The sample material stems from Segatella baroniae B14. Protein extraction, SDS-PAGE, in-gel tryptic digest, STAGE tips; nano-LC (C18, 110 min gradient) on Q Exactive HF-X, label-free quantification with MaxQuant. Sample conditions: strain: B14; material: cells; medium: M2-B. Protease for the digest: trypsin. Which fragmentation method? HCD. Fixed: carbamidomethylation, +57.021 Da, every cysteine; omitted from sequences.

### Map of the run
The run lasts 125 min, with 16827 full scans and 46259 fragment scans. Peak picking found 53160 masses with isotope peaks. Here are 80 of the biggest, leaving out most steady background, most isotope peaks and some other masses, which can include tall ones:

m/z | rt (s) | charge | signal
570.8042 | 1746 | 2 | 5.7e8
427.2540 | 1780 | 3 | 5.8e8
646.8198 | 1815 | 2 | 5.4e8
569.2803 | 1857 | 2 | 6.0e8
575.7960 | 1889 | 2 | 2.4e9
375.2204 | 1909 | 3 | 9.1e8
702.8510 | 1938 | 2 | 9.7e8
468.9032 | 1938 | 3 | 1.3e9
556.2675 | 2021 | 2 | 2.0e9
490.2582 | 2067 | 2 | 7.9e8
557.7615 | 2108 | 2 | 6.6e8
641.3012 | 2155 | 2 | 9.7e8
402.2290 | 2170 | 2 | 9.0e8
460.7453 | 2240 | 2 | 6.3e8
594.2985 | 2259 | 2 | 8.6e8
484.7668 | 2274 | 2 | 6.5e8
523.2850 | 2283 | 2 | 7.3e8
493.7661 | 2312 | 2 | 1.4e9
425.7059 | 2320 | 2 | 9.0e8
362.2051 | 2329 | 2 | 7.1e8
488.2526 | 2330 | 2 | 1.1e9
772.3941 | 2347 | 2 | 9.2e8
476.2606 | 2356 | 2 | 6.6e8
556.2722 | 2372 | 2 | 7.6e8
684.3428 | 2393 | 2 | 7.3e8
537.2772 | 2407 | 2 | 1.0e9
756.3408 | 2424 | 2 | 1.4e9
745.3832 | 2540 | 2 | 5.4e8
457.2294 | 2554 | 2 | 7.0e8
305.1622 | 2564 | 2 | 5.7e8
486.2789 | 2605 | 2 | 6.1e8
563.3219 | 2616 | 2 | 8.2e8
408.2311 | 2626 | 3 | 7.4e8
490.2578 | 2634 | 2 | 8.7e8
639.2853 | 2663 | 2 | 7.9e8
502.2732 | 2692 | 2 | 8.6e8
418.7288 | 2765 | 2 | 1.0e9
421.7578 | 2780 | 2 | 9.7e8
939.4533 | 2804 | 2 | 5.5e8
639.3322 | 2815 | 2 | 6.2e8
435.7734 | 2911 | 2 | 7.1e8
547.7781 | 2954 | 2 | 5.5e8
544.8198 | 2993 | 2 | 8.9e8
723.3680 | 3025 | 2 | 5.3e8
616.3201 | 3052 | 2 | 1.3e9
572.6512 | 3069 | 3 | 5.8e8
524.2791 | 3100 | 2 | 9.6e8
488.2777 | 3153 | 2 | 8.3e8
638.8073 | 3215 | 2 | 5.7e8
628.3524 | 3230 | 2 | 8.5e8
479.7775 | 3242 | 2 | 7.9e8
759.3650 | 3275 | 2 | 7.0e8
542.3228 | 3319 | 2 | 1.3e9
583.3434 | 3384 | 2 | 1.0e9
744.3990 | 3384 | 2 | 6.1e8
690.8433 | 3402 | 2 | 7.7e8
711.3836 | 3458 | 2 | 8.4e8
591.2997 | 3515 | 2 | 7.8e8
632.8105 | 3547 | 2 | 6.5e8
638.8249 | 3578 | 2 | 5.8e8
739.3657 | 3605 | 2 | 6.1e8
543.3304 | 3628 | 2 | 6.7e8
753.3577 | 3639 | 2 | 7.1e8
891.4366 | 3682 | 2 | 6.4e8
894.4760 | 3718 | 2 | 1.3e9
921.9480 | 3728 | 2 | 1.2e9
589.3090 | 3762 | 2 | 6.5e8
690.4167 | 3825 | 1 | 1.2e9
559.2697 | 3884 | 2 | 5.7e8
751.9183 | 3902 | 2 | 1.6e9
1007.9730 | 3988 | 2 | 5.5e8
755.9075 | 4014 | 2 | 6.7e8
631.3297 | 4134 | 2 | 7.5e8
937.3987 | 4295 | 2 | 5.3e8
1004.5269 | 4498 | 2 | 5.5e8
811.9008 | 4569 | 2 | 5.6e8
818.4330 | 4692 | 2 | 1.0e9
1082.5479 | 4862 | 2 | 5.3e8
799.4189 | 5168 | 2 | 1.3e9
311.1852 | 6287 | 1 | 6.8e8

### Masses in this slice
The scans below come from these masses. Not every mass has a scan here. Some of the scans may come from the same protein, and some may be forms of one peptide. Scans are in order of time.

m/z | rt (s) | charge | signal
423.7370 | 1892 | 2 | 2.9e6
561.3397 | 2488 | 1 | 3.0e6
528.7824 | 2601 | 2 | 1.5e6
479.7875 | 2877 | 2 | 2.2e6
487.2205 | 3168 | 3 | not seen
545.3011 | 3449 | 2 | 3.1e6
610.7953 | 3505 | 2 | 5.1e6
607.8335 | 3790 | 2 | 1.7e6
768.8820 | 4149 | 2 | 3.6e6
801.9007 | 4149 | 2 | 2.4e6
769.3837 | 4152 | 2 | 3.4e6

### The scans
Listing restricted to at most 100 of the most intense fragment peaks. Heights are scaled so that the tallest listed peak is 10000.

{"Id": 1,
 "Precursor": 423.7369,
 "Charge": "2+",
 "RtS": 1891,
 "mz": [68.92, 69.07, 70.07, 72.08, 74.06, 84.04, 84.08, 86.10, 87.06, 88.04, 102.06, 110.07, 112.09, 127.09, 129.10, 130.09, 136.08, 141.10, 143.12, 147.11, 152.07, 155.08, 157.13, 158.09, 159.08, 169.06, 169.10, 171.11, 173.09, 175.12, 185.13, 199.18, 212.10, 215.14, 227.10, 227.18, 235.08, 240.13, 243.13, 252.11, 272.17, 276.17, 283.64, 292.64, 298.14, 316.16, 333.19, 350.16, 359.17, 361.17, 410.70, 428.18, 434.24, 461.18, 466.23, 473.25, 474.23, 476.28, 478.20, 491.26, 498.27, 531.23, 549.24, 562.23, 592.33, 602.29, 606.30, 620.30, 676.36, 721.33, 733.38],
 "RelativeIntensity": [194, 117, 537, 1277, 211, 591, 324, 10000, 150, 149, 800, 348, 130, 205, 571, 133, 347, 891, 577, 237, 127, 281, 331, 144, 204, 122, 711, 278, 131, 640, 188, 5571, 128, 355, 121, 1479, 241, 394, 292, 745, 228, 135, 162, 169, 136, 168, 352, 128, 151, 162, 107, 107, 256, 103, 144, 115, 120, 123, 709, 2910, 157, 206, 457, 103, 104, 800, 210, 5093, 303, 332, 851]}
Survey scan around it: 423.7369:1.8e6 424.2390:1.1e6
Best hit: LLEGTGTR
Conf.: confident, 99%
Alternative assignments: none close
Source protein: Probable nicotinate-nucleotide pyrophosphorylase [carboxylating] (nadC, D8DWK6, Segatella baroniae)
Identified fragments: 74.06 -> Imm-T; 84.04 -> Imm-E-H2O; 86.10 -> Imm-L/I; 102.06 -> Imm-E; 112.09 -> Imm-R-NH3; 158.09 -> y1-NH3; 159.08 -> GT internal; 175.12 -> y1; 199.18 -> a2; 215.14 -> LE-CO internal; 227.18 -> b2; 243.13 -> LE internal; 276.17 -> y2; 316.16 -> y3-NH3; 333.19 -> y3; 434.24 -> y4; 473.25 -> y5-H2O; 474.23 -> y5-NH3; 491.26 -> y5; 602.29 -> y6-H2O; 620.30 -> y6; 733.38 -> y7

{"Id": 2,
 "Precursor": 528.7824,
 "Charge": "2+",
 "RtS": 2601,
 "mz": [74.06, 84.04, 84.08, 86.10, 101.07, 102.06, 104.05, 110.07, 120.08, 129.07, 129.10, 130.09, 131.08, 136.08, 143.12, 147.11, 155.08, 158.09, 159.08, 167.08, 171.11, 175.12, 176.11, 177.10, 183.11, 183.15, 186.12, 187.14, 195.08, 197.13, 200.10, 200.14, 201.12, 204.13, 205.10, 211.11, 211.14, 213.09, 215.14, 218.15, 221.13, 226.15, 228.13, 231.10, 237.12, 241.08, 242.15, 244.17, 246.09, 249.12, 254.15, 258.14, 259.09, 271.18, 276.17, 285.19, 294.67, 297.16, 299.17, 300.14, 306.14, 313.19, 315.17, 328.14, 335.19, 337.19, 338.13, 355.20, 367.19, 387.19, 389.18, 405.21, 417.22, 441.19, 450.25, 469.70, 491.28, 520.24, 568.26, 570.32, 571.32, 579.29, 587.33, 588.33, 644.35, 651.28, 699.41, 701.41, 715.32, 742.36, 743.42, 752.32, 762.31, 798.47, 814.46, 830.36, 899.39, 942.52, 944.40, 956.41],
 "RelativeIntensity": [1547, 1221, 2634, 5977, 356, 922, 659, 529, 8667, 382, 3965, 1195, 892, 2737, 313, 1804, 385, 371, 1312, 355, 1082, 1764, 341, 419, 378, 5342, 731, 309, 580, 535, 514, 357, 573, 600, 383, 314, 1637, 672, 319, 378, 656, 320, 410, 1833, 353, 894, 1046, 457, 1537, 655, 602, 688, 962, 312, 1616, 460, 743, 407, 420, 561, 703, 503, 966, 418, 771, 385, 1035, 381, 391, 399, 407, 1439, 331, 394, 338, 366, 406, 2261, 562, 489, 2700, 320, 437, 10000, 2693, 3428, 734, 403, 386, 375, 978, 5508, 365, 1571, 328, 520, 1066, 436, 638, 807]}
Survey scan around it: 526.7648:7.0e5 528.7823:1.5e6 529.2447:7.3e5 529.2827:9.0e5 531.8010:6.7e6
Best hit: EEPIPGVTSK
Conf.: confident, 99%
Alternative assignments: none close
Source protein: UDP-N-acetylmuramate--L-alanine ligase (murC, D8DUA0, Segatella baroniae)
Identified fragments: 74.06 -> Imm-T; 84.04 -> Imm-E-H2O; 84.08 -> Imm-K-NH3; 86.10 -> Imm-L/I; 102.06 -> a1; 129.10 -> y1-H2O; 130.09 -> y1-NH3; 147.11 -> y1; 231.10 -> a2; 241.08 -> b2-H2O; 254.15 -> PGV internal; 258.14 -> GVT internal; 259.09 -> b2; 294.67 -> y6²⁺; 335.19 -> y3; 338.13 -> b3-H2O; 355.20 -> PGVT internal; 491.28 -> y5; 570.32 -> y6-H2O; 588.33 -> y6; 701.41 -> y7; 798.47 -> y8
Likely also present: INDFYEEK (2+, m/z 529.24): 228.13 -> b2; 568.26 -> y4; 715.32 -> y5; 830.36 -> y6; 944.40 -> y7

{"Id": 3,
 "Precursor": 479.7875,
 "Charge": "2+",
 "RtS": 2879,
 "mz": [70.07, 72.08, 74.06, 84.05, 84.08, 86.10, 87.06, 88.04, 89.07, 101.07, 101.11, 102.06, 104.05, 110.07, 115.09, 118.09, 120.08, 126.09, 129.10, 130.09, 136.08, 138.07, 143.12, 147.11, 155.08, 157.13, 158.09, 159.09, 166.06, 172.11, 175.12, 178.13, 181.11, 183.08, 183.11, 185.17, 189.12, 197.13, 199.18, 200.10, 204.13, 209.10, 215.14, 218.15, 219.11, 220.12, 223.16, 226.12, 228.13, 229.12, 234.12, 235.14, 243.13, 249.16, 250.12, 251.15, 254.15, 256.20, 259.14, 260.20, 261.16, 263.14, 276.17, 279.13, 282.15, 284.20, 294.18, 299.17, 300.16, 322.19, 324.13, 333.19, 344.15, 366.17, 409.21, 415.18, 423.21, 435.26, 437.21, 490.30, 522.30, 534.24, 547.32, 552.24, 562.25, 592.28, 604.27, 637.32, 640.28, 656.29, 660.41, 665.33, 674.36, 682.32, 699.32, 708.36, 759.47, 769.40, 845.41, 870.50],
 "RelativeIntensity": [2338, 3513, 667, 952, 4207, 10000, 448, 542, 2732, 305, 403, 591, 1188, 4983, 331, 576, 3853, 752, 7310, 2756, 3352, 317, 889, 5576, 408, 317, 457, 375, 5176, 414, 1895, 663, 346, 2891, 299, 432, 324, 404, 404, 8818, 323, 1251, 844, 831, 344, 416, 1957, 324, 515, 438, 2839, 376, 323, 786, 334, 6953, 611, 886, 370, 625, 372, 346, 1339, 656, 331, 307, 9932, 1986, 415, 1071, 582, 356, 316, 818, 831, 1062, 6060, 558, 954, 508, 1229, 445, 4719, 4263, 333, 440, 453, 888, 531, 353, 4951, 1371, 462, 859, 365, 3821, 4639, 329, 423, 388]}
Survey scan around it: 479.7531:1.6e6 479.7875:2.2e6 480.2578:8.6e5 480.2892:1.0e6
Best hit: AQVLGTLTR
Conf.: confident, 99%
Alternative assignments: none close
Source protein: UDP-N-acetylmuramate--L-alanine ligase (murC, D8DUA0, Segatella baroniae)
Identified fragments: 72.08 -> Imm-V; 74.06 -> Imm-T; 84.05 -> Imm-Q-NH3; 86.10 -> Imm-L/I; 101.07 -> Imm-Q; 158.09 -> y1-NH3; 172.11 -> a2; 175.12 -> y1; 183.08 -> b2-NH3; 200.10 -> b2; 259.14 -> y2-NH3; 276.17 -> y2; 282.15 -> b3-NH3; 299.17 -> b3; 435.26 -> y8-H2O²⁺; 490.30 -> y4; 547.32 -> y5; 660.41 -> y6; 759.47 -> y7; 870.50 -> y8-NH3
Likely also present: IHADLDFK (2+, m/z 479.75): 147.11 -> y1; 251.15 -> b2; 294.18 -> y2; 322.19 -> b3; 409.21 -> y3; 437.21 -> b4; 522.30 -> y4; 637.32 -> y5; 665.33 -> b6; 708.36 -> y6; 845.41 -> y7

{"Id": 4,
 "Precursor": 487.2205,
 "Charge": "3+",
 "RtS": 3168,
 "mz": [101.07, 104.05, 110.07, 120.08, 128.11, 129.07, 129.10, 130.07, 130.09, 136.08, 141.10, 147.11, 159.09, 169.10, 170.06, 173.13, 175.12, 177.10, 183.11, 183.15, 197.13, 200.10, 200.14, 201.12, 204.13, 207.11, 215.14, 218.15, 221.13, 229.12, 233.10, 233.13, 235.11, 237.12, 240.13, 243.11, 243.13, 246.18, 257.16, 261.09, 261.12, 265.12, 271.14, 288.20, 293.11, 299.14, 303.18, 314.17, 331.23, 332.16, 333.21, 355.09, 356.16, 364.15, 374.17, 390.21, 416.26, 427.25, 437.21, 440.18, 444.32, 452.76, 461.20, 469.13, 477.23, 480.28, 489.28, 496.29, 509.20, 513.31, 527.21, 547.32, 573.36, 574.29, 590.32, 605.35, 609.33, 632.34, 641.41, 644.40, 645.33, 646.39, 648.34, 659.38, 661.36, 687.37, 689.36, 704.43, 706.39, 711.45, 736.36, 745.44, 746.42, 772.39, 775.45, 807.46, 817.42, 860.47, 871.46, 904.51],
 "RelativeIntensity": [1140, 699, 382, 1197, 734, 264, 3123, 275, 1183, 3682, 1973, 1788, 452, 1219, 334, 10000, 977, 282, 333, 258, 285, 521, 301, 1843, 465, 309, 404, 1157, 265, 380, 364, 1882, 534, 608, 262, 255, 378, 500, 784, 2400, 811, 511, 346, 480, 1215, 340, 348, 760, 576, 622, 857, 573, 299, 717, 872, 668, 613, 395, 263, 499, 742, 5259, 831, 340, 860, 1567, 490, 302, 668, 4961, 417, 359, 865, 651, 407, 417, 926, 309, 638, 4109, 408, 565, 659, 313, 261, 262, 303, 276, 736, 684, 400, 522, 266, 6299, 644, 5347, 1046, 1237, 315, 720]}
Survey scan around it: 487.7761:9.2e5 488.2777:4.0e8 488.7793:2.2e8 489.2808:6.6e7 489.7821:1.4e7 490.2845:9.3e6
Best hit: no peptide assigned
A peptide near this m/z would explain some peaks: TVYEFSVK (2+, m/z 486.75): 147.11 -> y1; 201.12 -> b2; 246.18 -> y2; 333.21 -> y3; 480.28 -> y4; 609.33 -> y5; 772.39 -> y6; 871.46 -> y7

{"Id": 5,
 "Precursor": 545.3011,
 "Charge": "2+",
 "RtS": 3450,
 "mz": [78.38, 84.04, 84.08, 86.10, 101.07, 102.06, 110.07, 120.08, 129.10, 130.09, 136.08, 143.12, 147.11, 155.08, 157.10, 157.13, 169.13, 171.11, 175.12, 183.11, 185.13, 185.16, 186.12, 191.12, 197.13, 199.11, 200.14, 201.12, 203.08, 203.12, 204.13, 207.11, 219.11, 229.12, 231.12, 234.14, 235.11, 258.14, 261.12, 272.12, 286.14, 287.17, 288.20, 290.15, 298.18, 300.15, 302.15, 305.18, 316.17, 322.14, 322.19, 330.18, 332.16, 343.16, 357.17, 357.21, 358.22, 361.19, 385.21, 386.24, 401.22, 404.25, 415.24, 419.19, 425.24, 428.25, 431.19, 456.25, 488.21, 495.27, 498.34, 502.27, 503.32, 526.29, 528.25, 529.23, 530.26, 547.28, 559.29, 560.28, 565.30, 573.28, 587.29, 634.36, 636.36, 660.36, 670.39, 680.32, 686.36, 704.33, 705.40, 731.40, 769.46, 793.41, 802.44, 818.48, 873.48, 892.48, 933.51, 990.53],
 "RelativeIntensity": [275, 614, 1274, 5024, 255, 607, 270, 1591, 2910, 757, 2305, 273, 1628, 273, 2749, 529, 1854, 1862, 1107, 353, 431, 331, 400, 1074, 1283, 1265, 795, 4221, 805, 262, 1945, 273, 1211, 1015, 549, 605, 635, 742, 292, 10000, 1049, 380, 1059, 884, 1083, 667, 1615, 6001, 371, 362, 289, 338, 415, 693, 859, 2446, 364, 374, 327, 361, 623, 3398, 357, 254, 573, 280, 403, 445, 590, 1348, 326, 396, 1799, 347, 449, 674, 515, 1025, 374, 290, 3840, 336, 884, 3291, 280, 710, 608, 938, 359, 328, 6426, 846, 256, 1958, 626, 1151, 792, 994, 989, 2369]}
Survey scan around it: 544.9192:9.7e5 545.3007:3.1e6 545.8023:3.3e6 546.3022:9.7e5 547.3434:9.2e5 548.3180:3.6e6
Best hit: VGDIAMVVTGK
Conf.: confident, 99%
Alternative assignments: none close
Source protein: Probable nicotinate-nucleotide pyrophosphorylase [carboxylating] (nadC, D8DWK6, Segatella baroniae)
Identified fragments: 84.08 -> Imm-K-NH3; 86.10 -> Imm-L/I; 129.10 -> a2; 130.09 -> y1-NH3; 147.11 -> y1; 157.10 -> b2; 157.13 -> IA-CO internal; 183.11 -> VT-H2O internal; 185.13 -> IA internal; 186.12 -> y2-H2O; 201.12 -> VT internal; 203.08 -> AM internal; 204.13 -> y2; 229.12 -> DI internal; 231.12 -> MV internal; 258.14 -> VTG internal; 272.12 -> b3; 286.14 -> GDI internal; 287.17 -> y3-H2O; 300.15 -> DIA internal; 302.15 -> AMV internal; 305.18 -> y3; 316.17 -> IAM internal; 330.18 -> MVV internal; 357.21 -> a4; 385.21 -> b4; 386.24 -> y4-H2O; 401.22 -> AMVV internal; 404.25 -> y4; 415.24 -> IAMV internal; 428.25 -> a5; 456.25 -> b5; 503.32 -> y5; 559.29 -> a6; 587.29 -> b6; 634.36 -> y6; 686.36 -> b7; 705.40 -> y7; 818.48 -> y8; 933.51 -> y9; 990.53 -> y10

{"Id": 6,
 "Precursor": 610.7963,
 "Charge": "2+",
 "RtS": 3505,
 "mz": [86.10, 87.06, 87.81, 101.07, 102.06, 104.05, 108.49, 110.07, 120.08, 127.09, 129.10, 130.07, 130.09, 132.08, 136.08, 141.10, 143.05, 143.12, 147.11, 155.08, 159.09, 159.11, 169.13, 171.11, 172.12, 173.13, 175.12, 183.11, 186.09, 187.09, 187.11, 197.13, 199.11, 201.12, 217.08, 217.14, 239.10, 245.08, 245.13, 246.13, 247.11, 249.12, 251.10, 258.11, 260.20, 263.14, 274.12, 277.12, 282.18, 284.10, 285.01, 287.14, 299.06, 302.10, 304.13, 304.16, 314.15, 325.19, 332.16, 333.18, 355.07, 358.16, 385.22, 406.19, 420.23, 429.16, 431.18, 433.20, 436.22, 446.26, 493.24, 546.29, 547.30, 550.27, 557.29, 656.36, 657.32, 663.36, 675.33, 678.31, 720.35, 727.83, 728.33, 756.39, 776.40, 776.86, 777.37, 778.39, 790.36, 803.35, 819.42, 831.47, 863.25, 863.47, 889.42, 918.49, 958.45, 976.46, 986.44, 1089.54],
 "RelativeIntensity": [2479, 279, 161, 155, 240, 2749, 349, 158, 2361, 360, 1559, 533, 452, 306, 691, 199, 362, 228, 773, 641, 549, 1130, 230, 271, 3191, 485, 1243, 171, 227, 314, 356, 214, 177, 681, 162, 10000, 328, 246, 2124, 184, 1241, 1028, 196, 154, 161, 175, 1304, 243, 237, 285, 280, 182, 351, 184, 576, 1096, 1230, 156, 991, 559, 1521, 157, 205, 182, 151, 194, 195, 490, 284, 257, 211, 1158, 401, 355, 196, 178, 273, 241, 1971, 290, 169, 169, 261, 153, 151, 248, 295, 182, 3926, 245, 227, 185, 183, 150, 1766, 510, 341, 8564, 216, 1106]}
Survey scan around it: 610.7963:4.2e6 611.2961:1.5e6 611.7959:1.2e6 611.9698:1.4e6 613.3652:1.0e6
Best hit: MLSVDELEER
Conf.: confident, 99%
Alternative assignments: none close
Source protein: Probable nicotinate-nucleotide pyrophosphorylase [carboxylating] (nadC, D8DWK6, Segatella baroniae)
Identified fragments: 86.10 -> Imm-L/I; 102.06 -> Imm-E; 104.05 -> Imm-M; 159.11 -> SV-CO internal; 173.13 -> LS-CO internal; 175.12 -> y1; 183.11 -> LS-H2O internal; 187.11 -> SV internal; 201.12 -> LS internal; 217.14 -> a2; 245.08 -> DE internal; 245.13 -> b2; 287.14 -> y2-NH3; 304.16 -> y2; 314.15 -> b3-H2O; 332.16 -> b3; 358.16 -> DEL internal; 431.18 -> SVDE internal; 433.20 -> y3; 546.29 -> y4; 657.32 -> y5-H2O; 675.33 -> y5; 790.36 -> y6; 889.42 -> y7; 958.45 -> y8-H2O; 976.46 -> y8; 1089.54 -> y9

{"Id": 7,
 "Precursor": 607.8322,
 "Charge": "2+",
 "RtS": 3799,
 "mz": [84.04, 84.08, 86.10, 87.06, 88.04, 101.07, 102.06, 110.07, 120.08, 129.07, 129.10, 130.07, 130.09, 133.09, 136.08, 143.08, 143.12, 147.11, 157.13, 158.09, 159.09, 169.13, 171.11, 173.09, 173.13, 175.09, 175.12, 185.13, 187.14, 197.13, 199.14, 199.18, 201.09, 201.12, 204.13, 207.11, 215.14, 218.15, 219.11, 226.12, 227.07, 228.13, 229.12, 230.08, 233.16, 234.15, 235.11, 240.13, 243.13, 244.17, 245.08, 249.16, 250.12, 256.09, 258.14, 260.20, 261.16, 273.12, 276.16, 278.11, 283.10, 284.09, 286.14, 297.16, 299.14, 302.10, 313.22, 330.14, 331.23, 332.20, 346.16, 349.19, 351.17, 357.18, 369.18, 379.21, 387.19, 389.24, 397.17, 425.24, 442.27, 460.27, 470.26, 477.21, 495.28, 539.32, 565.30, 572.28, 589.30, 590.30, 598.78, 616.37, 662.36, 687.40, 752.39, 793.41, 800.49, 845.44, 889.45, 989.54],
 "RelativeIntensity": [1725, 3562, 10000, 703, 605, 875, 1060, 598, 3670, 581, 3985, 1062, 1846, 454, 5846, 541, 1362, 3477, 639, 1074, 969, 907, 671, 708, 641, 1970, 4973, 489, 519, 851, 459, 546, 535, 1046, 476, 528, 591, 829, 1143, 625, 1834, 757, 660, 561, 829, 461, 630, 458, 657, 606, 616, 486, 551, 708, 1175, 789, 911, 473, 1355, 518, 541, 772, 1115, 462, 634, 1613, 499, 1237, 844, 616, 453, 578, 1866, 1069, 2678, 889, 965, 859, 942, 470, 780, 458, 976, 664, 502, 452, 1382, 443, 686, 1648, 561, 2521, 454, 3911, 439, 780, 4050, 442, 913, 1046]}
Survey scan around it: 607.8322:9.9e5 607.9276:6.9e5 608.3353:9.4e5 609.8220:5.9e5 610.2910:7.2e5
Best hit: EDGILAGVEIAK
Conf.: confident, 99%
Alternative assignments: none close
Source protein: Probable nicotinate-nucleotide pyrophosphorylase [carboxylating] (nadC, D8DWK6, Segatella baroniae)
Identified fragments: 84.04 -> Imm-E-H2O; 84.08 -> Imm-K-NH3; 86.10 -> Imm-L/I; 88.04 -> Imm-D; 102.06 -> a1; 129.10 -> y1-H2O; 130.09 -> y1-NH3; 147.11 -> y1; 201.12 -> y2-NH3; 218.15 -> y2; 227.07 -> b2-H2O; 228.13 -> AGV internal; 245.08 -> b2; 284.09 -> b3-H2O; 286.14 -> DGI internal; 302.10 -> b3; 313.22 -> y3-H2O; 331.23 -> y3; 357.18 -> AGVE internal; 397.17 -> b4-H2O; 442.27 -> y4-H2O; 460.27 -> y4; 616.37 -> y6; 687.40 -> y7; 800.49 -> y8

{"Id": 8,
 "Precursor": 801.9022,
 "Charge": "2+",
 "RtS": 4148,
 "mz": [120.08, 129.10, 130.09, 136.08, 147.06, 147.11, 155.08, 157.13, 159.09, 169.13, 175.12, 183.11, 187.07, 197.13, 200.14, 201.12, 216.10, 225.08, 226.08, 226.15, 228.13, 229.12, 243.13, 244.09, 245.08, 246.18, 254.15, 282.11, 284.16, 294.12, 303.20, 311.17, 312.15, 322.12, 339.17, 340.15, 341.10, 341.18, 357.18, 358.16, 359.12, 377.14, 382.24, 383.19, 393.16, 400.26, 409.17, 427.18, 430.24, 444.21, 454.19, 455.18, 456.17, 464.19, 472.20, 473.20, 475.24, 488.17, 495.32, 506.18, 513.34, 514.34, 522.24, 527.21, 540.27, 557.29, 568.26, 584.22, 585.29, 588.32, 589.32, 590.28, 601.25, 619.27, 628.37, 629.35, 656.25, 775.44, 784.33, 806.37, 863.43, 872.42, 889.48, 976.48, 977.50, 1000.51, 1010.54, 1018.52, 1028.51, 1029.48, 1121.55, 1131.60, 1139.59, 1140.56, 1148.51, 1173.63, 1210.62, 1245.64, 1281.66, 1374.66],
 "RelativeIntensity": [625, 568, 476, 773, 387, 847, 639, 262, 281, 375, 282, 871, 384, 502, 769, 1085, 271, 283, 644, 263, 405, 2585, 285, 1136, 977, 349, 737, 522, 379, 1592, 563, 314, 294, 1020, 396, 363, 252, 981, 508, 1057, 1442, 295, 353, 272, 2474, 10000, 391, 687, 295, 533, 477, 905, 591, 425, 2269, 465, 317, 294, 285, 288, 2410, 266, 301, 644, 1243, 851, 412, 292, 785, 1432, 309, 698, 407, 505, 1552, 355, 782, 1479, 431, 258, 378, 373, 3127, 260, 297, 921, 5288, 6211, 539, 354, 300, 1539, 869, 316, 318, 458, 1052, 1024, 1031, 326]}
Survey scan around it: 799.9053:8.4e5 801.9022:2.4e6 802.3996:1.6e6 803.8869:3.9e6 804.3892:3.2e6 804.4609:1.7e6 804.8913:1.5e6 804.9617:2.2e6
Best hit: LDENIENFDLPGVK
Conf.: confident, 99%
Alternative assignments: none close
Source protein: Ribosomal protein L11 methyltransferase (prmA, D8DXW3, Segatella baroniae)
Identified fragments: 120.08 -> Imm-F; 129.10 -> y1-H2O; 130.09 -> y1-NH3; 147.11 -> y1; 155.08 -> PG internal; 200.14 -> NI-CO internal; 201.12 -> a2; 216.10 -> EN-CO internal; 226.08 -> EN-H2O internal; 228.13 -> NI internal; 229.12 -> b2; 243.13 -> IE internal; 244.09 -> EN internal; 245.08 -> DE internal; 246.18 -> y2; 254.15 -> PGV internal; 303.20 -> y3; 339.17 -> ENI-H2O internal; 340.15 -> b3-H2O; 357.18 -> ENI internal; 358.16 -> b3; 359.12 -> DEN internal; 400.26 -> y4; 444.21 -> a4; 455.18 -> b4-NH3; 472.20 -> b4; 513.34 -> y5; 557.29 -> a5; 568.26 -> b5-NH3; 585.29 -> b5; 628.37 -> y6; 775.44 -> y7; 889.48 -> y8; 1000.51 -> y9-H2O; 1018.52 -> y9; 1131.60 -> y10; 1245.64 -> y11

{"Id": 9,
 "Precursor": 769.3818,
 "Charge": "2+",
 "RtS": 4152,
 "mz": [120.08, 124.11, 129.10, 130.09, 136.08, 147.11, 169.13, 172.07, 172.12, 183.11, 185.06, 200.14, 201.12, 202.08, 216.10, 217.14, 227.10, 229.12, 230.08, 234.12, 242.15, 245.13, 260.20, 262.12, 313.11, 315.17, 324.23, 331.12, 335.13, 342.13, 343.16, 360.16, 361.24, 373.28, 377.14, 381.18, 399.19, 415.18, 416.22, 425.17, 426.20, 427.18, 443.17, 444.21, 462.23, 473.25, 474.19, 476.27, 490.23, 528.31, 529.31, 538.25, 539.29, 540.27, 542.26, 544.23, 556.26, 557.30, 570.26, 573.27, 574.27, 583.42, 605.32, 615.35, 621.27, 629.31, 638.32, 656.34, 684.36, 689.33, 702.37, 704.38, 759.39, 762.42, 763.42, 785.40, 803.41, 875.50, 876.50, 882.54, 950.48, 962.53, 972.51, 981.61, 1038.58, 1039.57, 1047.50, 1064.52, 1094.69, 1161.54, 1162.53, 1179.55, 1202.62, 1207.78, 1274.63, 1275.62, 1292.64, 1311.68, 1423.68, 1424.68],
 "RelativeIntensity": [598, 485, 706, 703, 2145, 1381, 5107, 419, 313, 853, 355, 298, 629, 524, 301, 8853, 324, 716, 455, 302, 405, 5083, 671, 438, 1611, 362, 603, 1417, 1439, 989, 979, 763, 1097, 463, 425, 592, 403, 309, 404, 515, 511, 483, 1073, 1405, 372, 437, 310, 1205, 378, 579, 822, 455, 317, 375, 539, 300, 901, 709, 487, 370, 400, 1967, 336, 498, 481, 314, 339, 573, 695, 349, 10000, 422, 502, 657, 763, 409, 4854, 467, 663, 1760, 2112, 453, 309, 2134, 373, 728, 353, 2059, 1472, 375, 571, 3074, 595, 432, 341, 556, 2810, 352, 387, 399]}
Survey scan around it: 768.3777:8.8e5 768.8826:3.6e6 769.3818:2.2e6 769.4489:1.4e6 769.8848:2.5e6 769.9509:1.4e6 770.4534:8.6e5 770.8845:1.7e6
Best hit: IMLDNFTPEDTLK via the M+1 peak
Conf.: confident, 99%
Alternative assignments: none close
Source protein: Probable nicotinate-nucleotide pyrophosphorylase [carboxylating] (nadC, D8DWK6, Segatella baroniae)
Identified fragments: 120.08 -> Imm-F; 129.10 -> y1-H2O; 130.09 -> y1-NH3; 147.11 -> y1; 201.12 -> LD-CO internal; 202.08 -> DN-CO internal; 217.14 -> a2; 227.10 -> PE internal; 229.12 -> LD internal; 230.08 -> DN internal; 234.12 -> NF-CO internal; 245.13 -> b2; 260.20 -> y2; 262.12 -> NF internal; 342.13 -> PED internal; 343.16 -> LDN internal; 360.16 -> MLD internal; 361.24 -> y3; 377.14 -> DNF internal; 443.17 -> TPED internal; 476.27 -> y4; 490.23 -> LDNF internal; 556.26 -> PEDTL internal; 570.26 -> b5-NH3; 684.36 -> y6-H2O; 702.37 -> y6; 785.40 -> y7-H2O; 803.41 -> y7; 950.48 -> y8; 1047.50 -> y9-NH3; 1064.52 -> y9; 1161.54 -> y10-H2O; 1162.53 -> y10-NH3; 1179.55 -> y10; 1274.63 -> y11-H2O; 1275.62 -> y11-NH3; 1292.64 -> y11; 1423.68 -> y12; 1424.68 -> y12 M+1

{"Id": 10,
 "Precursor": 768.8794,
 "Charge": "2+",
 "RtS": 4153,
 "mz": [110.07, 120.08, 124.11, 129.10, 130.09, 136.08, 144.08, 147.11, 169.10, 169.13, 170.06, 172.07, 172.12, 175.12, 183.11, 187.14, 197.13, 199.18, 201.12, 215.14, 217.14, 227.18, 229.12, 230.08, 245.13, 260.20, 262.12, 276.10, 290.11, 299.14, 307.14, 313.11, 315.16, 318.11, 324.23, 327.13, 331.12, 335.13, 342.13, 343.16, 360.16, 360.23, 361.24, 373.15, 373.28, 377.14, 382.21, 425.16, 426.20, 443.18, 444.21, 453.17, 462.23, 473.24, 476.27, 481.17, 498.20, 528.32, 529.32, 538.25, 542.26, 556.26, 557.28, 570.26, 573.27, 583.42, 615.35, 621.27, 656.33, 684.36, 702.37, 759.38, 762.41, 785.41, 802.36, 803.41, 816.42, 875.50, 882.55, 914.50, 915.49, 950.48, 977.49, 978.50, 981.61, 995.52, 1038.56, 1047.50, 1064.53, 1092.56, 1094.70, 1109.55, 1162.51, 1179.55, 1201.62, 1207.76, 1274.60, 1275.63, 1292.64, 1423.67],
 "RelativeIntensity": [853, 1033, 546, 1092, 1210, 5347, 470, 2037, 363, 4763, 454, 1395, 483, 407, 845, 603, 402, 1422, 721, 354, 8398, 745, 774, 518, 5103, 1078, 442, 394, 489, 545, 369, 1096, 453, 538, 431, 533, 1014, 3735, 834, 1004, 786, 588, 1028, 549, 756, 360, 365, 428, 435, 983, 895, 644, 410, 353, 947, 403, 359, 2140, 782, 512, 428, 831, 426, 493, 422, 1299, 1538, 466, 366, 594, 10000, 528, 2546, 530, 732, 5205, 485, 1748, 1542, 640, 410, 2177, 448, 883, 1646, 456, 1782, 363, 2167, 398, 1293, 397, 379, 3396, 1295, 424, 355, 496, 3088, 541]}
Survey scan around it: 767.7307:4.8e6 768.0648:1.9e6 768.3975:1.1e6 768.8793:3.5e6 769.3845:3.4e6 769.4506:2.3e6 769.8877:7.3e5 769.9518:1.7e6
Best hit: IMLDNFTPEDTLK
Conf.: fairly confident, 90%
Alternative assignments: none close
Source protein: Probable nicotinate-nucleotide pyrophosphorylase [carboxylating] (nadC, D8DWK6, Segatella baroniae)
Identified fragments: 120.08 -> Imm-F; 129.10 -> y1-H2O; 130.09 -> y1-NH3; 147.11 -> y1; 187.14 -> TL-CO internal; 197.13 -> TL-H2O internal; 201.12 -> LD-CO internal; 215.14 -> TL internal; 217.14 -> a2; 229.12 -> LD internal; 230.08 -> DN internal; 245.13 -> b2; 260.20 -> y2; 262.12 -> NF internal; 342.13 -> PED internal; 343.16 -> LDN internal; 360.16 -> MLD internal; 361.24 -> y3; 377.14 -> DNF internal; 443.18 -> TPED internal; 476.27 -> y4; 570.26 -> b5-NH3; 684.36 -> y6-H2O; 702.37 -> y6; 785.41 -> y7-H2O; 803.41 -> y7; 950.48 -> y8; 1047.50 -> y9-NH3; 1064.53 -> y9; 1179.55 -> y10; 1292.64 -> y11; 1423.67 -> y12

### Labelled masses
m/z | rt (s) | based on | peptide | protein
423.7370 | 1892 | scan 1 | LLEGTGTR | nadC
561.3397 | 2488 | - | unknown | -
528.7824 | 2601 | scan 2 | EEPIPGVTSK | murC
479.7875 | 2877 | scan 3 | AQVLGTLTR | murC
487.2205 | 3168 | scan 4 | unknown | -
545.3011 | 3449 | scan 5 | VGDIAMVVTGK | nadC
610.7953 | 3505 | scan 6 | MLSVDELEER | nadC
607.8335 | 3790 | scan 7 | EDGILAGVEIAK | nadC
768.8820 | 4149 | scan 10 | IMLDNFTPEDTLK | nadC
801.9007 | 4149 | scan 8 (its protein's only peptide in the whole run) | LDENIENFDLPGVK | prmA (rests on one peptide)
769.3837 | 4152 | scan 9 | IMLDNFTPEDTLK via the M+1 peak | nadC

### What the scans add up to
- Scans 1, 5, 6, 7, 9 and 10: 5 peptides of Probable nicotinate-nucleotide pyrophosphorylase [carboxylating] (nadC, D8DWK6, Segatella baroniae). These scans cover residues 1-10, 45-56, 80-90, 121-128 and 218-230 of its 283 residues.
- Scans 2 and 3: 2 peptides of UDP-N-acetylmuramate--L-alanine ligase (murC, D8DUA0, Segatella baroniae). These scans cover residues 102-110 and 395-404 of its 458 residues.